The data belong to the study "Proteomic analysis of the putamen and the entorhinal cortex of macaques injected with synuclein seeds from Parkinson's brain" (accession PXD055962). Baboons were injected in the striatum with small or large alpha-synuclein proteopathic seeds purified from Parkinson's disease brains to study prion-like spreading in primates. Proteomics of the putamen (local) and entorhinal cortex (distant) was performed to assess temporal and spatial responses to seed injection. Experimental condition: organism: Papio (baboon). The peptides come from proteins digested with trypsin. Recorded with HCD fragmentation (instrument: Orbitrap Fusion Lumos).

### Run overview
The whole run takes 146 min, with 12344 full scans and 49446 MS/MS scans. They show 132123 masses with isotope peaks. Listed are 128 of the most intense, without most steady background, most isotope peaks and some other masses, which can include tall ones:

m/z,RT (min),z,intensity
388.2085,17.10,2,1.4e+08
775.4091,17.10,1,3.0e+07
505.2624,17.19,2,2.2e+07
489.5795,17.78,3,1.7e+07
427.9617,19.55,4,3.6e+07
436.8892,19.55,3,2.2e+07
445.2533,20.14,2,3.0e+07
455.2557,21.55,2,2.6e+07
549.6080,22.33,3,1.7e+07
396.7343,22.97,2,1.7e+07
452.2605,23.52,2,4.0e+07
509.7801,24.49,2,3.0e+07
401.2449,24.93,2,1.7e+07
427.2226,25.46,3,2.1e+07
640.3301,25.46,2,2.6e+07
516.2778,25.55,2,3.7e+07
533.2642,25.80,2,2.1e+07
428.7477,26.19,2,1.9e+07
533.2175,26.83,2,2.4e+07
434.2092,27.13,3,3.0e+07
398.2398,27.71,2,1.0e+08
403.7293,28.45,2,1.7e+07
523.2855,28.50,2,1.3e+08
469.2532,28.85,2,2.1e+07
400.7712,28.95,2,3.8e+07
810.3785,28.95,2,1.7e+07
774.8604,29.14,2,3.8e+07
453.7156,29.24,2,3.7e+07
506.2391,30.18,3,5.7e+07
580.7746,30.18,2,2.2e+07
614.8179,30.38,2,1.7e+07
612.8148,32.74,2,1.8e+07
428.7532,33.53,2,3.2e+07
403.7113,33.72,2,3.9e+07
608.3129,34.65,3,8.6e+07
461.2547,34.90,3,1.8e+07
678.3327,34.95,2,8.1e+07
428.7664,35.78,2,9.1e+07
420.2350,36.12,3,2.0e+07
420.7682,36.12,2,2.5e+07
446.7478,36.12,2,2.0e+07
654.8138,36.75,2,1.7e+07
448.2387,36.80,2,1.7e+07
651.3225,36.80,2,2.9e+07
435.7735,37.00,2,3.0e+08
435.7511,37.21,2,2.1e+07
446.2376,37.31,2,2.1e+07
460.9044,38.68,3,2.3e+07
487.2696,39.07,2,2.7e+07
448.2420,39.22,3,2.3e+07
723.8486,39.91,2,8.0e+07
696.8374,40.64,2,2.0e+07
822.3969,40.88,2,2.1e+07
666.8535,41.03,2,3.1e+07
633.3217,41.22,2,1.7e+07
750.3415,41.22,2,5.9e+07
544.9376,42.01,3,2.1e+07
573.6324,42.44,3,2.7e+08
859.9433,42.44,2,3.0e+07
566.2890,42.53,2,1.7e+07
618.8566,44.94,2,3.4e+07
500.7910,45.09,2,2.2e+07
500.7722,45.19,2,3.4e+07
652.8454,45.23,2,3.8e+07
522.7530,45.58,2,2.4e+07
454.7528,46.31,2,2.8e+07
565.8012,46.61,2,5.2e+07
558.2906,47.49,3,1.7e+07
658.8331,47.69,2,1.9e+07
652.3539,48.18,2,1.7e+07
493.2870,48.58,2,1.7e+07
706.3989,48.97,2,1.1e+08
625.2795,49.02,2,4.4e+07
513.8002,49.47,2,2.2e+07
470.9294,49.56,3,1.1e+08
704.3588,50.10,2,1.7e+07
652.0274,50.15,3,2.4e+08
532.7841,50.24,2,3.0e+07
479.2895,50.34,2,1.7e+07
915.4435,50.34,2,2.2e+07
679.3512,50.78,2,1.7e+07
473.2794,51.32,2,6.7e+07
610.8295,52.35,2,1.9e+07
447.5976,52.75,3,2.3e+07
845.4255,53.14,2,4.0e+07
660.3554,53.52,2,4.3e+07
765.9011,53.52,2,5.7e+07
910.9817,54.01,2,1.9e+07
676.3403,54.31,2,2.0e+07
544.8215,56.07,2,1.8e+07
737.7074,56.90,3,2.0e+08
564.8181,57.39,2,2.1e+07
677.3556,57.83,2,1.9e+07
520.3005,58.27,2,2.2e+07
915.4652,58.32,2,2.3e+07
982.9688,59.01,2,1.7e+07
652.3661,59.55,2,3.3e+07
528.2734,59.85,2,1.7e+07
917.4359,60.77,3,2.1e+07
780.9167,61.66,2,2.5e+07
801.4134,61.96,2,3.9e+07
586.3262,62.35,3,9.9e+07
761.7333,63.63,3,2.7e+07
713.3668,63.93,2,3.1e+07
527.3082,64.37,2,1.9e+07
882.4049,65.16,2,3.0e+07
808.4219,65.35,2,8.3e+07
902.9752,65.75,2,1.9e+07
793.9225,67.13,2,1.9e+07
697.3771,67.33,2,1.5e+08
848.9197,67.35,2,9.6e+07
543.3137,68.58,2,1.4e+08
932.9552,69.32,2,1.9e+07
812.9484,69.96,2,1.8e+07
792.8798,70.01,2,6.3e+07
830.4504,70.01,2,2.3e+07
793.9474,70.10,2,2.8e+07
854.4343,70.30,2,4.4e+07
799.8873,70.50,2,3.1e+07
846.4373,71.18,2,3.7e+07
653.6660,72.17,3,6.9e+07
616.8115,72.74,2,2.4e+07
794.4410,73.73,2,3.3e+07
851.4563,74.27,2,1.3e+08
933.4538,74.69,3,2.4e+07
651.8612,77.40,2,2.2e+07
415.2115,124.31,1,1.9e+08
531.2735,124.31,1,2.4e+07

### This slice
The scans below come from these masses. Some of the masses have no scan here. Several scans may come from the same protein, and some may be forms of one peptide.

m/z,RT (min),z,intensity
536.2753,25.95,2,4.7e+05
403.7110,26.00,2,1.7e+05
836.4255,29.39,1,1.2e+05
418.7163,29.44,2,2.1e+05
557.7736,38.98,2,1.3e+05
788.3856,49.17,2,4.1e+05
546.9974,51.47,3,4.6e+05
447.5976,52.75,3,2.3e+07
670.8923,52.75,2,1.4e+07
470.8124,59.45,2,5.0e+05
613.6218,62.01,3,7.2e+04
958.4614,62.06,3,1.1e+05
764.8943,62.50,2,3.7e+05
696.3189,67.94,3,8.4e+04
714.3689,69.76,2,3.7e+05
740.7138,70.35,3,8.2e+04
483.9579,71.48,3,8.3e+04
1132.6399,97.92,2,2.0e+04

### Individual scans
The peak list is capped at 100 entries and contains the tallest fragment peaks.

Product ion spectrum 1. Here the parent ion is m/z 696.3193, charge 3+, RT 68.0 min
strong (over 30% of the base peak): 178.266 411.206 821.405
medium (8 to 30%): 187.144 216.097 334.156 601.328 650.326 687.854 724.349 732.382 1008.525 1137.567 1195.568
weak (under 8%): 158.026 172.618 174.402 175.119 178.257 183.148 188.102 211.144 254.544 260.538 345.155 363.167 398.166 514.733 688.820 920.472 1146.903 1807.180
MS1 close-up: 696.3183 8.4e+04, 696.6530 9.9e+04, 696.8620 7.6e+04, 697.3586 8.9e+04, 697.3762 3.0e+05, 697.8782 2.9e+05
Peak annotations: y1 +R 175.119, y5 724.349, y6 +P 821.405, y6++ 411.206, y7 +V 920.472, y10 +GSM 1195.568, b2 +NT 216.097, b3 +F 363.167, b3-H2O 345.155, a2 188.102, internal FW 334.156
Call: NTFWEVDGSMVPPEWHR (prob. 0.90)

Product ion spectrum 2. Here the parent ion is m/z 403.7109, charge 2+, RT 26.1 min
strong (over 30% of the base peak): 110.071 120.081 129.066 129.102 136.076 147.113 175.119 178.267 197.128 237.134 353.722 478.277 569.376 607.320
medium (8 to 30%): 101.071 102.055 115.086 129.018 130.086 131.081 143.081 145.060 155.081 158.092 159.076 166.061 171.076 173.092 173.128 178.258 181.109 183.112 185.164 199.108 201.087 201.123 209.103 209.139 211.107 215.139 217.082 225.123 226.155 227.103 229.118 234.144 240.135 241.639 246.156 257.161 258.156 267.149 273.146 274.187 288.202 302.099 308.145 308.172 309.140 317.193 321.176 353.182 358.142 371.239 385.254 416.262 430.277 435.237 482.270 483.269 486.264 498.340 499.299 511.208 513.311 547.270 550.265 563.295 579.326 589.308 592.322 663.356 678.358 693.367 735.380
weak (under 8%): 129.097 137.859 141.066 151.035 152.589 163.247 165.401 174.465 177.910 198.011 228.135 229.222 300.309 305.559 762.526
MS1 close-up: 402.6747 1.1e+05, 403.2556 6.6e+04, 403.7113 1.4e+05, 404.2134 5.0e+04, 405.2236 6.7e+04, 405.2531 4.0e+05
Peak annotations: y1 +R 175.119, y2 +V 274.187, y4 +GF 478.277, y5 +E 607.320, y6 +A 678.358, y7 +G 735.380, b2 +AG 129.066, y1-NH3 158.092, y2-NH3 257.161, y5-H2O 589.308, a2 101.071, imm(E) 102.055, imm(F) 120.081
Call: AGAEGFVR (prob. 0.99)

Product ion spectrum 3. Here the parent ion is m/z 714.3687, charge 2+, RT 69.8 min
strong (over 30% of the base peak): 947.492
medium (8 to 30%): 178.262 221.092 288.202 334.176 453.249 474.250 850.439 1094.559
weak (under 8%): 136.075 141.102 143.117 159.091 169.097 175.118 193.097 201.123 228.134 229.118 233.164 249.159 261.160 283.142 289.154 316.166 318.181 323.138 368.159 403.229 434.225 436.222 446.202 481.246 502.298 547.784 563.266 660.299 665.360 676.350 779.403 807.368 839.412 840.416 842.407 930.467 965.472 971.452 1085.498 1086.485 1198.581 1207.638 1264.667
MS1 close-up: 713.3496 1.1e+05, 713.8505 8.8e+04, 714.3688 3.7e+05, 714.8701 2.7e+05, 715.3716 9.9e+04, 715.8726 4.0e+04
Peak annotations: y1 +R 175.118, y2 +L 288.202, y3 +D 403.229, y4 +V 502.298, y5 +Y 665.360, y6 +N 779.403, y7 +A 850.439, y8 +P 947.492, y8++ 474.250, y9 +F 1094.559, y9++ 547.784, y10 +L 1207.638, y11 +G 1264.667, b2 +YG 221.092, b3 +L 334.176, b4 +F 481.246, y8-NH3 930.467, b3-H2O 316.166, a2 193.097, a4 453.249, internal PA-CO 141.102, internal PA 169.097, internal DL-CO 201.123, internal DL 229.118, internal LF-CO 233.164, internal LF 261.160, internal PAN 283.142, internal GLF 318.181, internal PANY 446.202, internal PANYVD 660.299, imm(Y) 136.075
Call: YGLFPANYVDLR (prob. 0.99)

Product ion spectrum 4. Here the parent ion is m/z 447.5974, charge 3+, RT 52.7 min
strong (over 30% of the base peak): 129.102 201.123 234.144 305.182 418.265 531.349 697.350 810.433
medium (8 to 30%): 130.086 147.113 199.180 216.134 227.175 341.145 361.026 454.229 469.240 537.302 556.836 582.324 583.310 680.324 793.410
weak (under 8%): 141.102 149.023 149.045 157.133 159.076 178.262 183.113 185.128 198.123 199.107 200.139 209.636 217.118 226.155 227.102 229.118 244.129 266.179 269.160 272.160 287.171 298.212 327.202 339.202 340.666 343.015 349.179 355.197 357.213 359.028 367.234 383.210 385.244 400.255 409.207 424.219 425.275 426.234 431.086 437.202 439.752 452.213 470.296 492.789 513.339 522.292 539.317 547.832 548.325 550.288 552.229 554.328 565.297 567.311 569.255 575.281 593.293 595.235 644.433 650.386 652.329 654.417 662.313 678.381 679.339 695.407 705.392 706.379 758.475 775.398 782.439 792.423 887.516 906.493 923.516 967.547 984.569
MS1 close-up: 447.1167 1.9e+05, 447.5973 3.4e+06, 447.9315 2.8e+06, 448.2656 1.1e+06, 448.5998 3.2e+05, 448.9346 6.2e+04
Peak annotations: y1 +K 147.113, y2 +S 234.144, y3 +A 305.182, y4 +L 418.265, y4++ 209.636, y5 +L 531.349, y5++ 266.179, y6 +L 644.433, y7 +N 758.475, y8 +E 887.516, y9 +P 984.569, y9++ 492.789, y10++ +K 556.836, b2 +DL 229.118, b3 +K 357.213, b5 +PE 583.310, b6 +N 697.350, b6++ 349.179, b7 +L 810.433, b8 +L 923.516, b10++ +LA 554.328, y1-H2O 129.102, y1-NH3 130.086, y2-H2O 216.134, y2-NH3 217.118, y3-H2O 287.171, y4-H2O 400.255, y5-H2O 513.339, y9-NH3 967.547, y10-H2O++ 547.832, y10-NH3++ 548.325, b3-H2O 339.202, b5-H2O 565.297, b6-H2O 679.339, b6-NH3 680.324, b6-NH3++ 340.666, b7-H2O 792.423, b7-NH3 793.410, b8-NH3 906.493, a2 201.123, a7 782.439, internal LA-CO 157.133, internal AS 159.076, internal LA 185.128, internal PE-CO 199.107, internal LL-CO 199.180, internal KP 226.155, internal PE 227.102, internal LL 227.175, internal LAS 272.160, internal LLA 298.212, internal PEN 341.145, internal KPE 355.197, internal LLAS 385.244, internal PENL 454.229, internal KPEN 469.240, internal PENLL 567.311
Call: DLKPENLLLASK (prob. 0.99)

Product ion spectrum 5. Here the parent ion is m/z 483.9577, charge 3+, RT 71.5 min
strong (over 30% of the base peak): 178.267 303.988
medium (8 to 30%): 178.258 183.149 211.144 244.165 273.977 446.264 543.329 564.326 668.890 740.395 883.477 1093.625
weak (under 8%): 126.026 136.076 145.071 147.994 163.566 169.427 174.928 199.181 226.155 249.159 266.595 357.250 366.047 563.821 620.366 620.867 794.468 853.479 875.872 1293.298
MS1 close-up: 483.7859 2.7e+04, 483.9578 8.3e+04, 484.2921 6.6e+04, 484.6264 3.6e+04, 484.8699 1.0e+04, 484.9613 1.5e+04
Peak annotations: y2 +PK 244.165, y3 +L 357.250, y4 +W 543.329, y9++ 563.821, y10++ +L 620.366, y11++ +P 668.890, y11+++ 446.264, b2 +LP 211.144, b9 1093.625, y2-H2O 226.155, a2 183.149, imm(Y) 136.076, y10++ iso1 620.867
Call: LPLYGLHLWLPK (prob. 0.99)

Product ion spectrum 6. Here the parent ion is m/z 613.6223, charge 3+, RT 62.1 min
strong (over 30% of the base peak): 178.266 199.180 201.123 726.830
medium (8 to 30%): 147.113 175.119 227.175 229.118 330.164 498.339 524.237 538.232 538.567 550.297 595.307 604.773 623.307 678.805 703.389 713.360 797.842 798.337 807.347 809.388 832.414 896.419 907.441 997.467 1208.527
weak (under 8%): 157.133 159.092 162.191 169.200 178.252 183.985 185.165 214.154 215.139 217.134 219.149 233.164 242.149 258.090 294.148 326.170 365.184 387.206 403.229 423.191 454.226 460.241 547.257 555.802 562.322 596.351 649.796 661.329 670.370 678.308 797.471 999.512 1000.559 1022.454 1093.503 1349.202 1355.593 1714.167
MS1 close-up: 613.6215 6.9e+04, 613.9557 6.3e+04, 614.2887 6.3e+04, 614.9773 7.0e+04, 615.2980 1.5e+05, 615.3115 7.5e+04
Peak annotations: y1 +R 175.119, y3 +ID 403.229, y4 +F 550.297, y5 +Y 713.360, y7 +GH 907.441, y7++ 454.226, y9 +AD 1093.503, y9++ 547.257, y10 +D 1208.527, y10++ 604.773, y11 +F 1355.593, y11++ 678.308, y12++ +P 726.830, y13+++ +C[Carbamidomethyl] 538.232, b2 +IL 227.175, b3 +C[Carbamidomethyl] 387.206, y6-H2O 832.414, y13-H2O++ 797.842, y13-NH3++ 798.337, a2 199.180, y13+++ iso1 538.567
Call: ILC[Carbamidomethyl]PFDADGHYFIDR (prob. 0.99)
Probably co-isolated: DLTSWVTEM[Oxidation]K, charge 2, m/z 613.29; its peaks: y1 147.113, b2 229.118, y2 294.148, b3 330.164, y3 423.191, y4 524.237, y5 623.307, y6 809.388, y7 896.419, y8 997.467

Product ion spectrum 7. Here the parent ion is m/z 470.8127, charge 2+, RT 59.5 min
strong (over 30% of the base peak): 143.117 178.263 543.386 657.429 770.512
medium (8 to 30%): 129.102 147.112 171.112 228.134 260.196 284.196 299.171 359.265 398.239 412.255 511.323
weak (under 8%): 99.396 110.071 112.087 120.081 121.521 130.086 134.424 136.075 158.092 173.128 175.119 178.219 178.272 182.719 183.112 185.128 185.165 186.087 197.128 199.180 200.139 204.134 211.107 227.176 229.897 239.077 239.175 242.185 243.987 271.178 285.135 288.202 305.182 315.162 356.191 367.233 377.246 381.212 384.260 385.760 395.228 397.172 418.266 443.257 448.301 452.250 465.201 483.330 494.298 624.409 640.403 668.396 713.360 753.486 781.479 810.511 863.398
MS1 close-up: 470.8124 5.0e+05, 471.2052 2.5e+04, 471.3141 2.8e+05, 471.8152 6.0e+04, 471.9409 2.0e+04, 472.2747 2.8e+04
Peak annotations: y1 +K 147.112, y2 +I 260.196, y3 +V 359.265, y5 +AI 543.386, y6 +N 657.429, y7 +L 770.512, y7++ 385.760, b2 +GL 171.112, b3 +L 284.196, b4 +N 398.239, y1-H2O 129.102, y1-NH3 130.086, y2-H2O 242.185, y6-NH3 640.403, y7-NH3 753.486, y7-NH3++ 377.246, b4-NH3 381.212, b5-NH3 452.250, a2 143.117, internal NA-CO 158.092, internal AI 185.128, internal NA 186.087, internal LL-CO 199.180, internal LN-CO 200.139, internal LL 227.176, internal LN 228.134, internal LNA 299.171, internal LLNA 412.255
Call: GLLNAIVIK (prob. 0.99)

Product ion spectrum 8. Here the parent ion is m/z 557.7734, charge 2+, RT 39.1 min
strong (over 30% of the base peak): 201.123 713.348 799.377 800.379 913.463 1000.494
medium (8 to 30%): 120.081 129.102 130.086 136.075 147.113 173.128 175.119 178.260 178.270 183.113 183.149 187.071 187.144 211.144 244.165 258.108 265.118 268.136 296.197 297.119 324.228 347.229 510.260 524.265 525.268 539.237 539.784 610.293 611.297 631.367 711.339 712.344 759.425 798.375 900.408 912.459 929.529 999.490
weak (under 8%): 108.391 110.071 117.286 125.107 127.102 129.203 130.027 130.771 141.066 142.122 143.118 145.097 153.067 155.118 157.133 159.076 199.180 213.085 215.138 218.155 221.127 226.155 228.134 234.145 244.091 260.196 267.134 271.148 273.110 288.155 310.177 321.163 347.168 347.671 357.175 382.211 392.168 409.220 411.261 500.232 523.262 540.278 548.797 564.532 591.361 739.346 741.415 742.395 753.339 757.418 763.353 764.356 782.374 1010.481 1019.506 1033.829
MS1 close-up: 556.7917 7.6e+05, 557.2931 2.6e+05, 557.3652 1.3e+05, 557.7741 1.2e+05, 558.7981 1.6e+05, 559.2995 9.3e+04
Peak annotations: y1 +K 147.113, y2 +Y 310.177, y4 +EA 510.260, y6 +NE 753.339, y7 +F 900.408, b2 +LT 215.138, y1-H2O 129.102, y1-NH3 130.086, a2 187.144, imm(F) 120.081, imm(Y) 136.075
Call: LTFNEEAYK (prob. 0.90)
Probably co-isolated: ISISTSGGSFR, charge 2, m/z 556.29; its peaks: y1 175.119, b2 201.123, y3 409.220, y5 523.262, y6 610.293, y7 711.339, y8 798.375

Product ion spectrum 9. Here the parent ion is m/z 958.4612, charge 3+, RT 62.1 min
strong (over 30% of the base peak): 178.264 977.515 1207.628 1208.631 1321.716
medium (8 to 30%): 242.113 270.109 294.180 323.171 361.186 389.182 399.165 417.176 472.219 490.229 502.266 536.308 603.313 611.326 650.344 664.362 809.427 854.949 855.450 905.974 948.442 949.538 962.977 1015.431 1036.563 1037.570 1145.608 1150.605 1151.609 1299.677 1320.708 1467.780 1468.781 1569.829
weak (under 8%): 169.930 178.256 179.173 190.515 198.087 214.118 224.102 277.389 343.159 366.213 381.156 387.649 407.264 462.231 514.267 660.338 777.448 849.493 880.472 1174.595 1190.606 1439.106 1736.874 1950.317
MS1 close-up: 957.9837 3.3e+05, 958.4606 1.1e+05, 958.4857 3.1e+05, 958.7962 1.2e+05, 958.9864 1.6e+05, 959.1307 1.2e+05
Peak annotations: y6 514.267, y7 +P 611.326, y9 +PT 809.427, y10 +A 880.472, y11 +P 977.515, y13 +PA 1145.608, y15 +PG 1299.677, y15++ 650.344, y22++ 962.977
Call: EGYPLPYEPPATDGSPGPAPAPTPGPGAGR (prob. 0.90)

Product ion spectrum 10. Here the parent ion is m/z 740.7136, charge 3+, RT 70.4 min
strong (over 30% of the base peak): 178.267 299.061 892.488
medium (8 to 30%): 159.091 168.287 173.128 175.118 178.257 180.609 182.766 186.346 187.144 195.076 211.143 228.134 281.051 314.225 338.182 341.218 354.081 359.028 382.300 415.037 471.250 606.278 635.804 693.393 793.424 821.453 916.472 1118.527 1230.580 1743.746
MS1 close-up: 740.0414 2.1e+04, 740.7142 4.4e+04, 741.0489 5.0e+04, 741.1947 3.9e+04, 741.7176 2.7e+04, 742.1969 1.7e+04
Peak annotations: y1 +R 175.118, y2 +Y 338.182, y5 +ELL 693.393, y6 +Q 821.453, y7 +A 892.488, b2 +IN 228.134, b3 +L 341.218, b7 793.424
Call: INLLSHDYGDTVAQELLYR (prob. 0.90)

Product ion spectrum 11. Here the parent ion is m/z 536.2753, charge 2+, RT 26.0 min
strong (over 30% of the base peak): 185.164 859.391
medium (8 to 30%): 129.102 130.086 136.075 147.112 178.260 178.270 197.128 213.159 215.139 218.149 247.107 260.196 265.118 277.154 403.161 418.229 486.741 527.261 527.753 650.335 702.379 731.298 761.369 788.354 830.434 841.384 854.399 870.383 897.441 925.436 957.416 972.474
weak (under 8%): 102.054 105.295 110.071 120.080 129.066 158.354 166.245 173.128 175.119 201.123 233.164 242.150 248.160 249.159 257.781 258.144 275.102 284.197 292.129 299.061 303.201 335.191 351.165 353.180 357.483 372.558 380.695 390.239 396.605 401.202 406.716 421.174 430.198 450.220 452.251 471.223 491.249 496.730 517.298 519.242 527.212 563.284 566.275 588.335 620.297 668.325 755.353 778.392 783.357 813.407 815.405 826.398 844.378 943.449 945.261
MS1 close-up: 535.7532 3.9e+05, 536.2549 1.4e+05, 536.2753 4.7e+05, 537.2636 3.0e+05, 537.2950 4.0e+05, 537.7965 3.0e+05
Peak annotations: y1 +K 147.112, y2 +A 218.149, y4 +YA 452.251, y7 +GQE[Cation:Na] 788.354, y8 +A 859.391, y8++ 430.198, y9 +L 972.474, y9++ 486.741, b2 +VL 213.159, b3 +A 284.197, b6 +GQE[Cation:Na] 620.297, b7 +Y 783.357, b8 +A 854.399, b9 +A 925.436, y1-H2O 129.102, y1-NH3 130.086, y2-NH3 201.123, y8-H2O 841.384, a2 185.164, a9 897.441, internal AG 129.066, internal LAG 242.150, imm(Y) 136.075
Call: VLAGQEYAAK and a sodium ion in place of a proton (+21.982 Da), position not fixed by the fragments (prob. 0.90)

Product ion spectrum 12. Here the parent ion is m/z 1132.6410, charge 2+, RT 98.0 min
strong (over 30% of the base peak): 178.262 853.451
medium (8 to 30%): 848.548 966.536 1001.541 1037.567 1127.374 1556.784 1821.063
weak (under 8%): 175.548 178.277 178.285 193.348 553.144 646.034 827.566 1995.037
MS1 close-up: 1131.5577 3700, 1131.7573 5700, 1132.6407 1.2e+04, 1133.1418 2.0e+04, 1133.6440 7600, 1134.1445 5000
Peak annotations: y9 853.451, y10 +L 966.536, y11 +A 1037.567, b11 1001.541
Call: [Gln->pyro-Glu]-QALPPAQAGALLLALPPASPSAAR (prob. 0.60); another sequence or form (prob. 0.40)

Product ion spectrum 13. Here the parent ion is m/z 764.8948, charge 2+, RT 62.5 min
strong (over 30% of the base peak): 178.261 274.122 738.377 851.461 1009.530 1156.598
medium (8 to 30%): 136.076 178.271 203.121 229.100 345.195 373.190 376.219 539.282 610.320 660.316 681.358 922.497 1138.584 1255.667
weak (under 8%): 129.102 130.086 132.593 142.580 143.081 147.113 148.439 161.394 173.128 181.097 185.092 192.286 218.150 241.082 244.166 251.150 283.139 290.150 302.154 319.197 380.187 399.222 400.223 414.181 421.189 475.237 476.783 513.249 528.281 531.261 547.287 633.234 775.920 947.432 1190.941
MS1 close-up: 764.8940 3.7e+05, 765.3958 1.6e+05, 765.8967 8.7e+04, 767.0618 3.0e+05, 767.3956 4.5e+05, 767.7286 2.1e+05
Peak annotations: y1 +K 147.113, y2 +A 218.150, y3 +T 319.197, y4 +G 376.219, y5 +Y 539.282, y6 +A 610.320, y7 +A 681.358, y8 +G 738.377, y9 +L 851.461, y10 +A 922.497, y11 +S 1009.530, y12 +F 1156.598, y13 +V 1255.667, b2 +AA 143.081, b3 +M 274.122, b4 +V 373.190, y1-H2O 129.102, y1-NH3 130.086, y12-H2O 1138.584, b7-H2O 660.316, a4 345.195, internal AMV 302.154, imm(Y) 136.076
Call: AAMVFSALGAAYGTAK (prob. 0.99)

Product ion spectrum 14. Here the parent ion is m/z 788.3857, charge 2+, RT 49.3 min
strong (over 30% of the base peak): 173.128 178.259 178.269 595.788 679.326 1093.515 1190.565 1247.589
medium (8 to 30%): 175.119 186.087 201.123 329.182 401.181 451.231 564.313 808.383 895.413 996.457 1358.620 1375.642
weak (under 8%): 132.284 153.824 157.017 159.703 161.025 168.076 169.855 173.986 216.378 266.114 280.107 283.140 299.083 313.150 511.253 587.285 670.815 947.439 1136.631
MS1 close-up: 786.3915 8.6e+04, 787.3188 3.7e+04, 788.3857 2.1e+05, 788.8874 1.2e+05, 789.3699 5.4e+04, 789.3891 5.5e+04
Peak annotations: y1 +R 175.119, y3 +FE 451.231, y4 +I 564.313, y6 +ED 808.383, y7 +S 895.413, y8 +T 996.457, y9 +P 1093.515, y10 +P 1190.565, y10++ 595.788, y11 +G 1247.589, y12 +Q 1375.642, b2 +TV 201.123, b3 +Q 329.182, y12-NH3 1358.620, y12-H2O++ 679.326, a2 173.128, internal QG 186.087, internal QGP 283.140
Call: TVQGPPTSEDIFER (prob. 0.99)

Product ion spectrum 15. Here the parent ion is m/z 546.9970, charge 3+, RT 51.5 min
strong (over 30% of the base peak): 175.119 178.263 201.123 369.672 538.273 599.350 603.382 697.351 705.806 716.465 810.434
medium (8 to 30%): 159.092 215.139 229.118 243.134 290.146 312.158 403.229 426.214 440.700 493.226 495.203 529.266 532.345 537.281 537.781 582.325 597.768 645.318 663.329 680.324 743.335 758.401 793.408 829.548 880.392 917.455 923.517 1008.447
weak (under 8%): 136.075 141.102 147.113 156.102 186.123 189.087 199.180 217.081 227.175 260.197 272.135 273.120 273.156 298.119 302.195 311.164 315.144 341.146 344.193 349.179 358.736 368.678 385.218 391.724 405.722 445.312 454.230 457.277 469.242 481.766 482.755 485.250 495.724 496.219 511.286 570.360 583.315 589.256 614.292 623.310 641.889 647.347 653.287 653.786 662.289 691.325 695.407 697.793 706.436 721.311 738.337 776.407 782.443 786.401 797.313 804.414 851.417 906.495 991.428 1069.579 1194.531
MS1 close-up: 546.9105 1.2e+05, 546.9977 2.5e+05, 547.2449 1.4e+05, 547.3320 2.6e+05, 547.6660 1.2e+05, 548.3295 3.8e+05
Compared with scan 4, the neutral mass is about 298.20 Da heavier. Recurring here: that scan's b2, b6, b6++, b7, b8 and y1. Moved by the same mass, divided by the ion's charge: that scan's y2 to 532.345 (y4 here), y3 to 603.382 (y5 here), y4 to 716.465 (y6 here), y4++ to 358.736 (y6++ here), y5 to 829.548 (y7 here).
Peak annotations: y1 +K 147.113, y2 +L 260.197, y3 +K[Carbamidomethyl] 445.312, y4 +S 532.345, y5 +A 603.382, y5++ 302.195, y6 +L 716.465, y6++ 358.736, y7 +L 829.548, y11++ 641.889, b2 +DL 229.118, b6 697.351, b6++ 349.179, b7 +L 810.434, b7++ 405.722, b8 +L 923.517, b6-NH3 680.324, b7-NH3 793.408, b8-NH3 906.495, a2 201.123, a7 782.443, internal PEN 341.146, internal ASK[Carbamidomethyl] 344.193, internal PENL 454.230, internal LASK[Carbamidomethyl] 457.277, internal KPEN 469.242
Call: DLKPENLLLASK[Carbamidomethyl]LK (prob. 0.85); DLKPENLLLASKLK[Carbamidomethyl] (prob. 0.05)
Too few site-determining ions to place the modification firmly.

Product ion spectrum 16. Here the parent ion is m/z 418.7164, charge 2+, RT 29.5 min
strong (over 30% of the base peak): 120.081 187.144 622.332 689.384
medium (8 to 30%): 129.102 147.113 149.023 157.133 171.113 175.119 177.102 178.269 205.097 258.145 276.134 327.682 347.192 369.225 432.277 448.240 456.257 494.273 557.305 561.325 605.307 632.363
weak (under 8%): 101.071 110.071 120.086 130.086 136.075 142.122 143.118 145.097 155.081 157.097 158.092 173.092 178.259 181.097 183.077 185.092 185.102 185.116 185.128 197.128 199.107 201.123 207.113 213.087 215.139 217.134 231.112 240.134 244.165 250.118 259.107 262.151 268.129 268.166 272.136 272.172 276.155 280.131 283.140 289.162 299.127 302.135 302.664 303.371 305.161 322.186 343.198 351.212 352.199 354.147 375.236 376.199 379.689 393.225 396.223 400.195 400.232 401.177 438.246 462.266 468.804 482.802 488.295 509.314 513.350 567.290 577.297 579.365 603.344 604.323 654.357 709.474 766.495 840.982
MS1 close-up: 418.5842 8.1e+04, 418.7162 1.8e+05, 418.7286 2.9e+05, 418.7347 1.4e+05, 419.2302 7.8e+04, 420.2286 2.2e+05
Peak annotations: y1 +R 175.119, y2 +P 272.172, y3 +P 369.225, y4 +S 456.257, y5 +T 557.305, y6 +P 654.357, y6++ 327.682, b2 +[Gln->pyro-Glu]-QA 183.077, b3 +P 280.131, y1-NH3 158.092, y3-H2O 351.212, y3-NH3 352.199, y4-H2O 438.246, a2 155.081, imm(Q) 101.071
Call: [Gln->pyro-Glu]-QAPTSPPR (prob. 0.99)
Probably co-isolated: FGALTAEK, charge 2, m/z 418.73; its peaks: y1 147.113, b2 205.097, b3 276.134, y2 276.155, y3 347.192, y4 448.240, y5 561.325, y6 632.363, y7 689.384

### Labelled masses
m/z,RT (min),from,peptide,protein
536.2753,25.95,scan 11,"VLAGQEYAAK and a sodium ion in place of a proton (+21.982 Da), position not fixed by the fragments",CAMK2A
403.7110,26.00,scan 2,AGAEGFVR,HTATIP2
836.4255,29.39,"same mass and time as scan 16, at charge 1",[Gln->pyro-Glu]-QAPTSPPR,IGSF8
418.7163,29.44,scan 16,[Gln->pyro-Glu]-QAPTSPPR,IGSF8
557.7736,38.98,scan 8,LTFNEEAYK,HTATIP2
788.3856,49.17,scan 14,TVQGPPTSEDIFER,OAT
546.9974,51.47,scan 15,DLKPENLLLASK[Carbamidomethyl]LK (site uncertain),CAMK2A
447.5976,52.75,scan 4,DLKPENLLLASK,CAMK2A
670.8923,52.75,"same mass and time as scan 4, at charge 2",DLKPENLLLASK,CAMK2A
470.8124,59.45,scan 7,GLLNAIVIK,OAT
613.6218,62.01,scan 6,ILC[Carbamidomethyl]PFDADGHYFIDR,KCTD4
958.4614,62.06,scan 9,EGYPLPYEPPATDGSPGPAPAPTPGPGAGR,DLGAP3
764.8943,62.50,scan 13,AAMVFSALGAAYGTAK,ATP6V0C
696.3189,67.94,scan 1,NTFWEVDGSMVPPEWHR,NDUFA12
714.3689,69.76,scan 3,YGLFPANYVDLR,CTTN
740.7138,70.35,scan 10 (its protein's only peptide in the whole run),INLLSHDYGDTVAQELLYR,MEST (rests on one peptide)
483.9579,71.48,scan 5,LPLYGLHLWLPK,ND4
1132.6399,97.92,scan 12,[Gln->pyro-Glu]-QALPPAQAGALLLALPPASPSAAR (uncertain),"IRGQ, if the peptide is right"

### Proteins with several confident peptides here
- Scans 2 and 8: 2 peptides of Protein HTATIP2 (HTATIP2, A0A096MKP7, Papio anubis). These scans cover residues 88-96 and 132-139 of its 275 residues.
- Scans 4, 11 and 15: 3 peptides of calcium/calmodulin-dependent protein kinase (CAMK2A, A0A2I3MCB0, Papio anubis). These scans cover residues 33-42 and 135-148 of its 489 residues.
- Scans 7 and 14: 2 peptides of Ornithine aminotransferase (OAT, A0A096NU53, Papio anubis). These scans cover residues 33-46 and 375-383 of its 439 residues.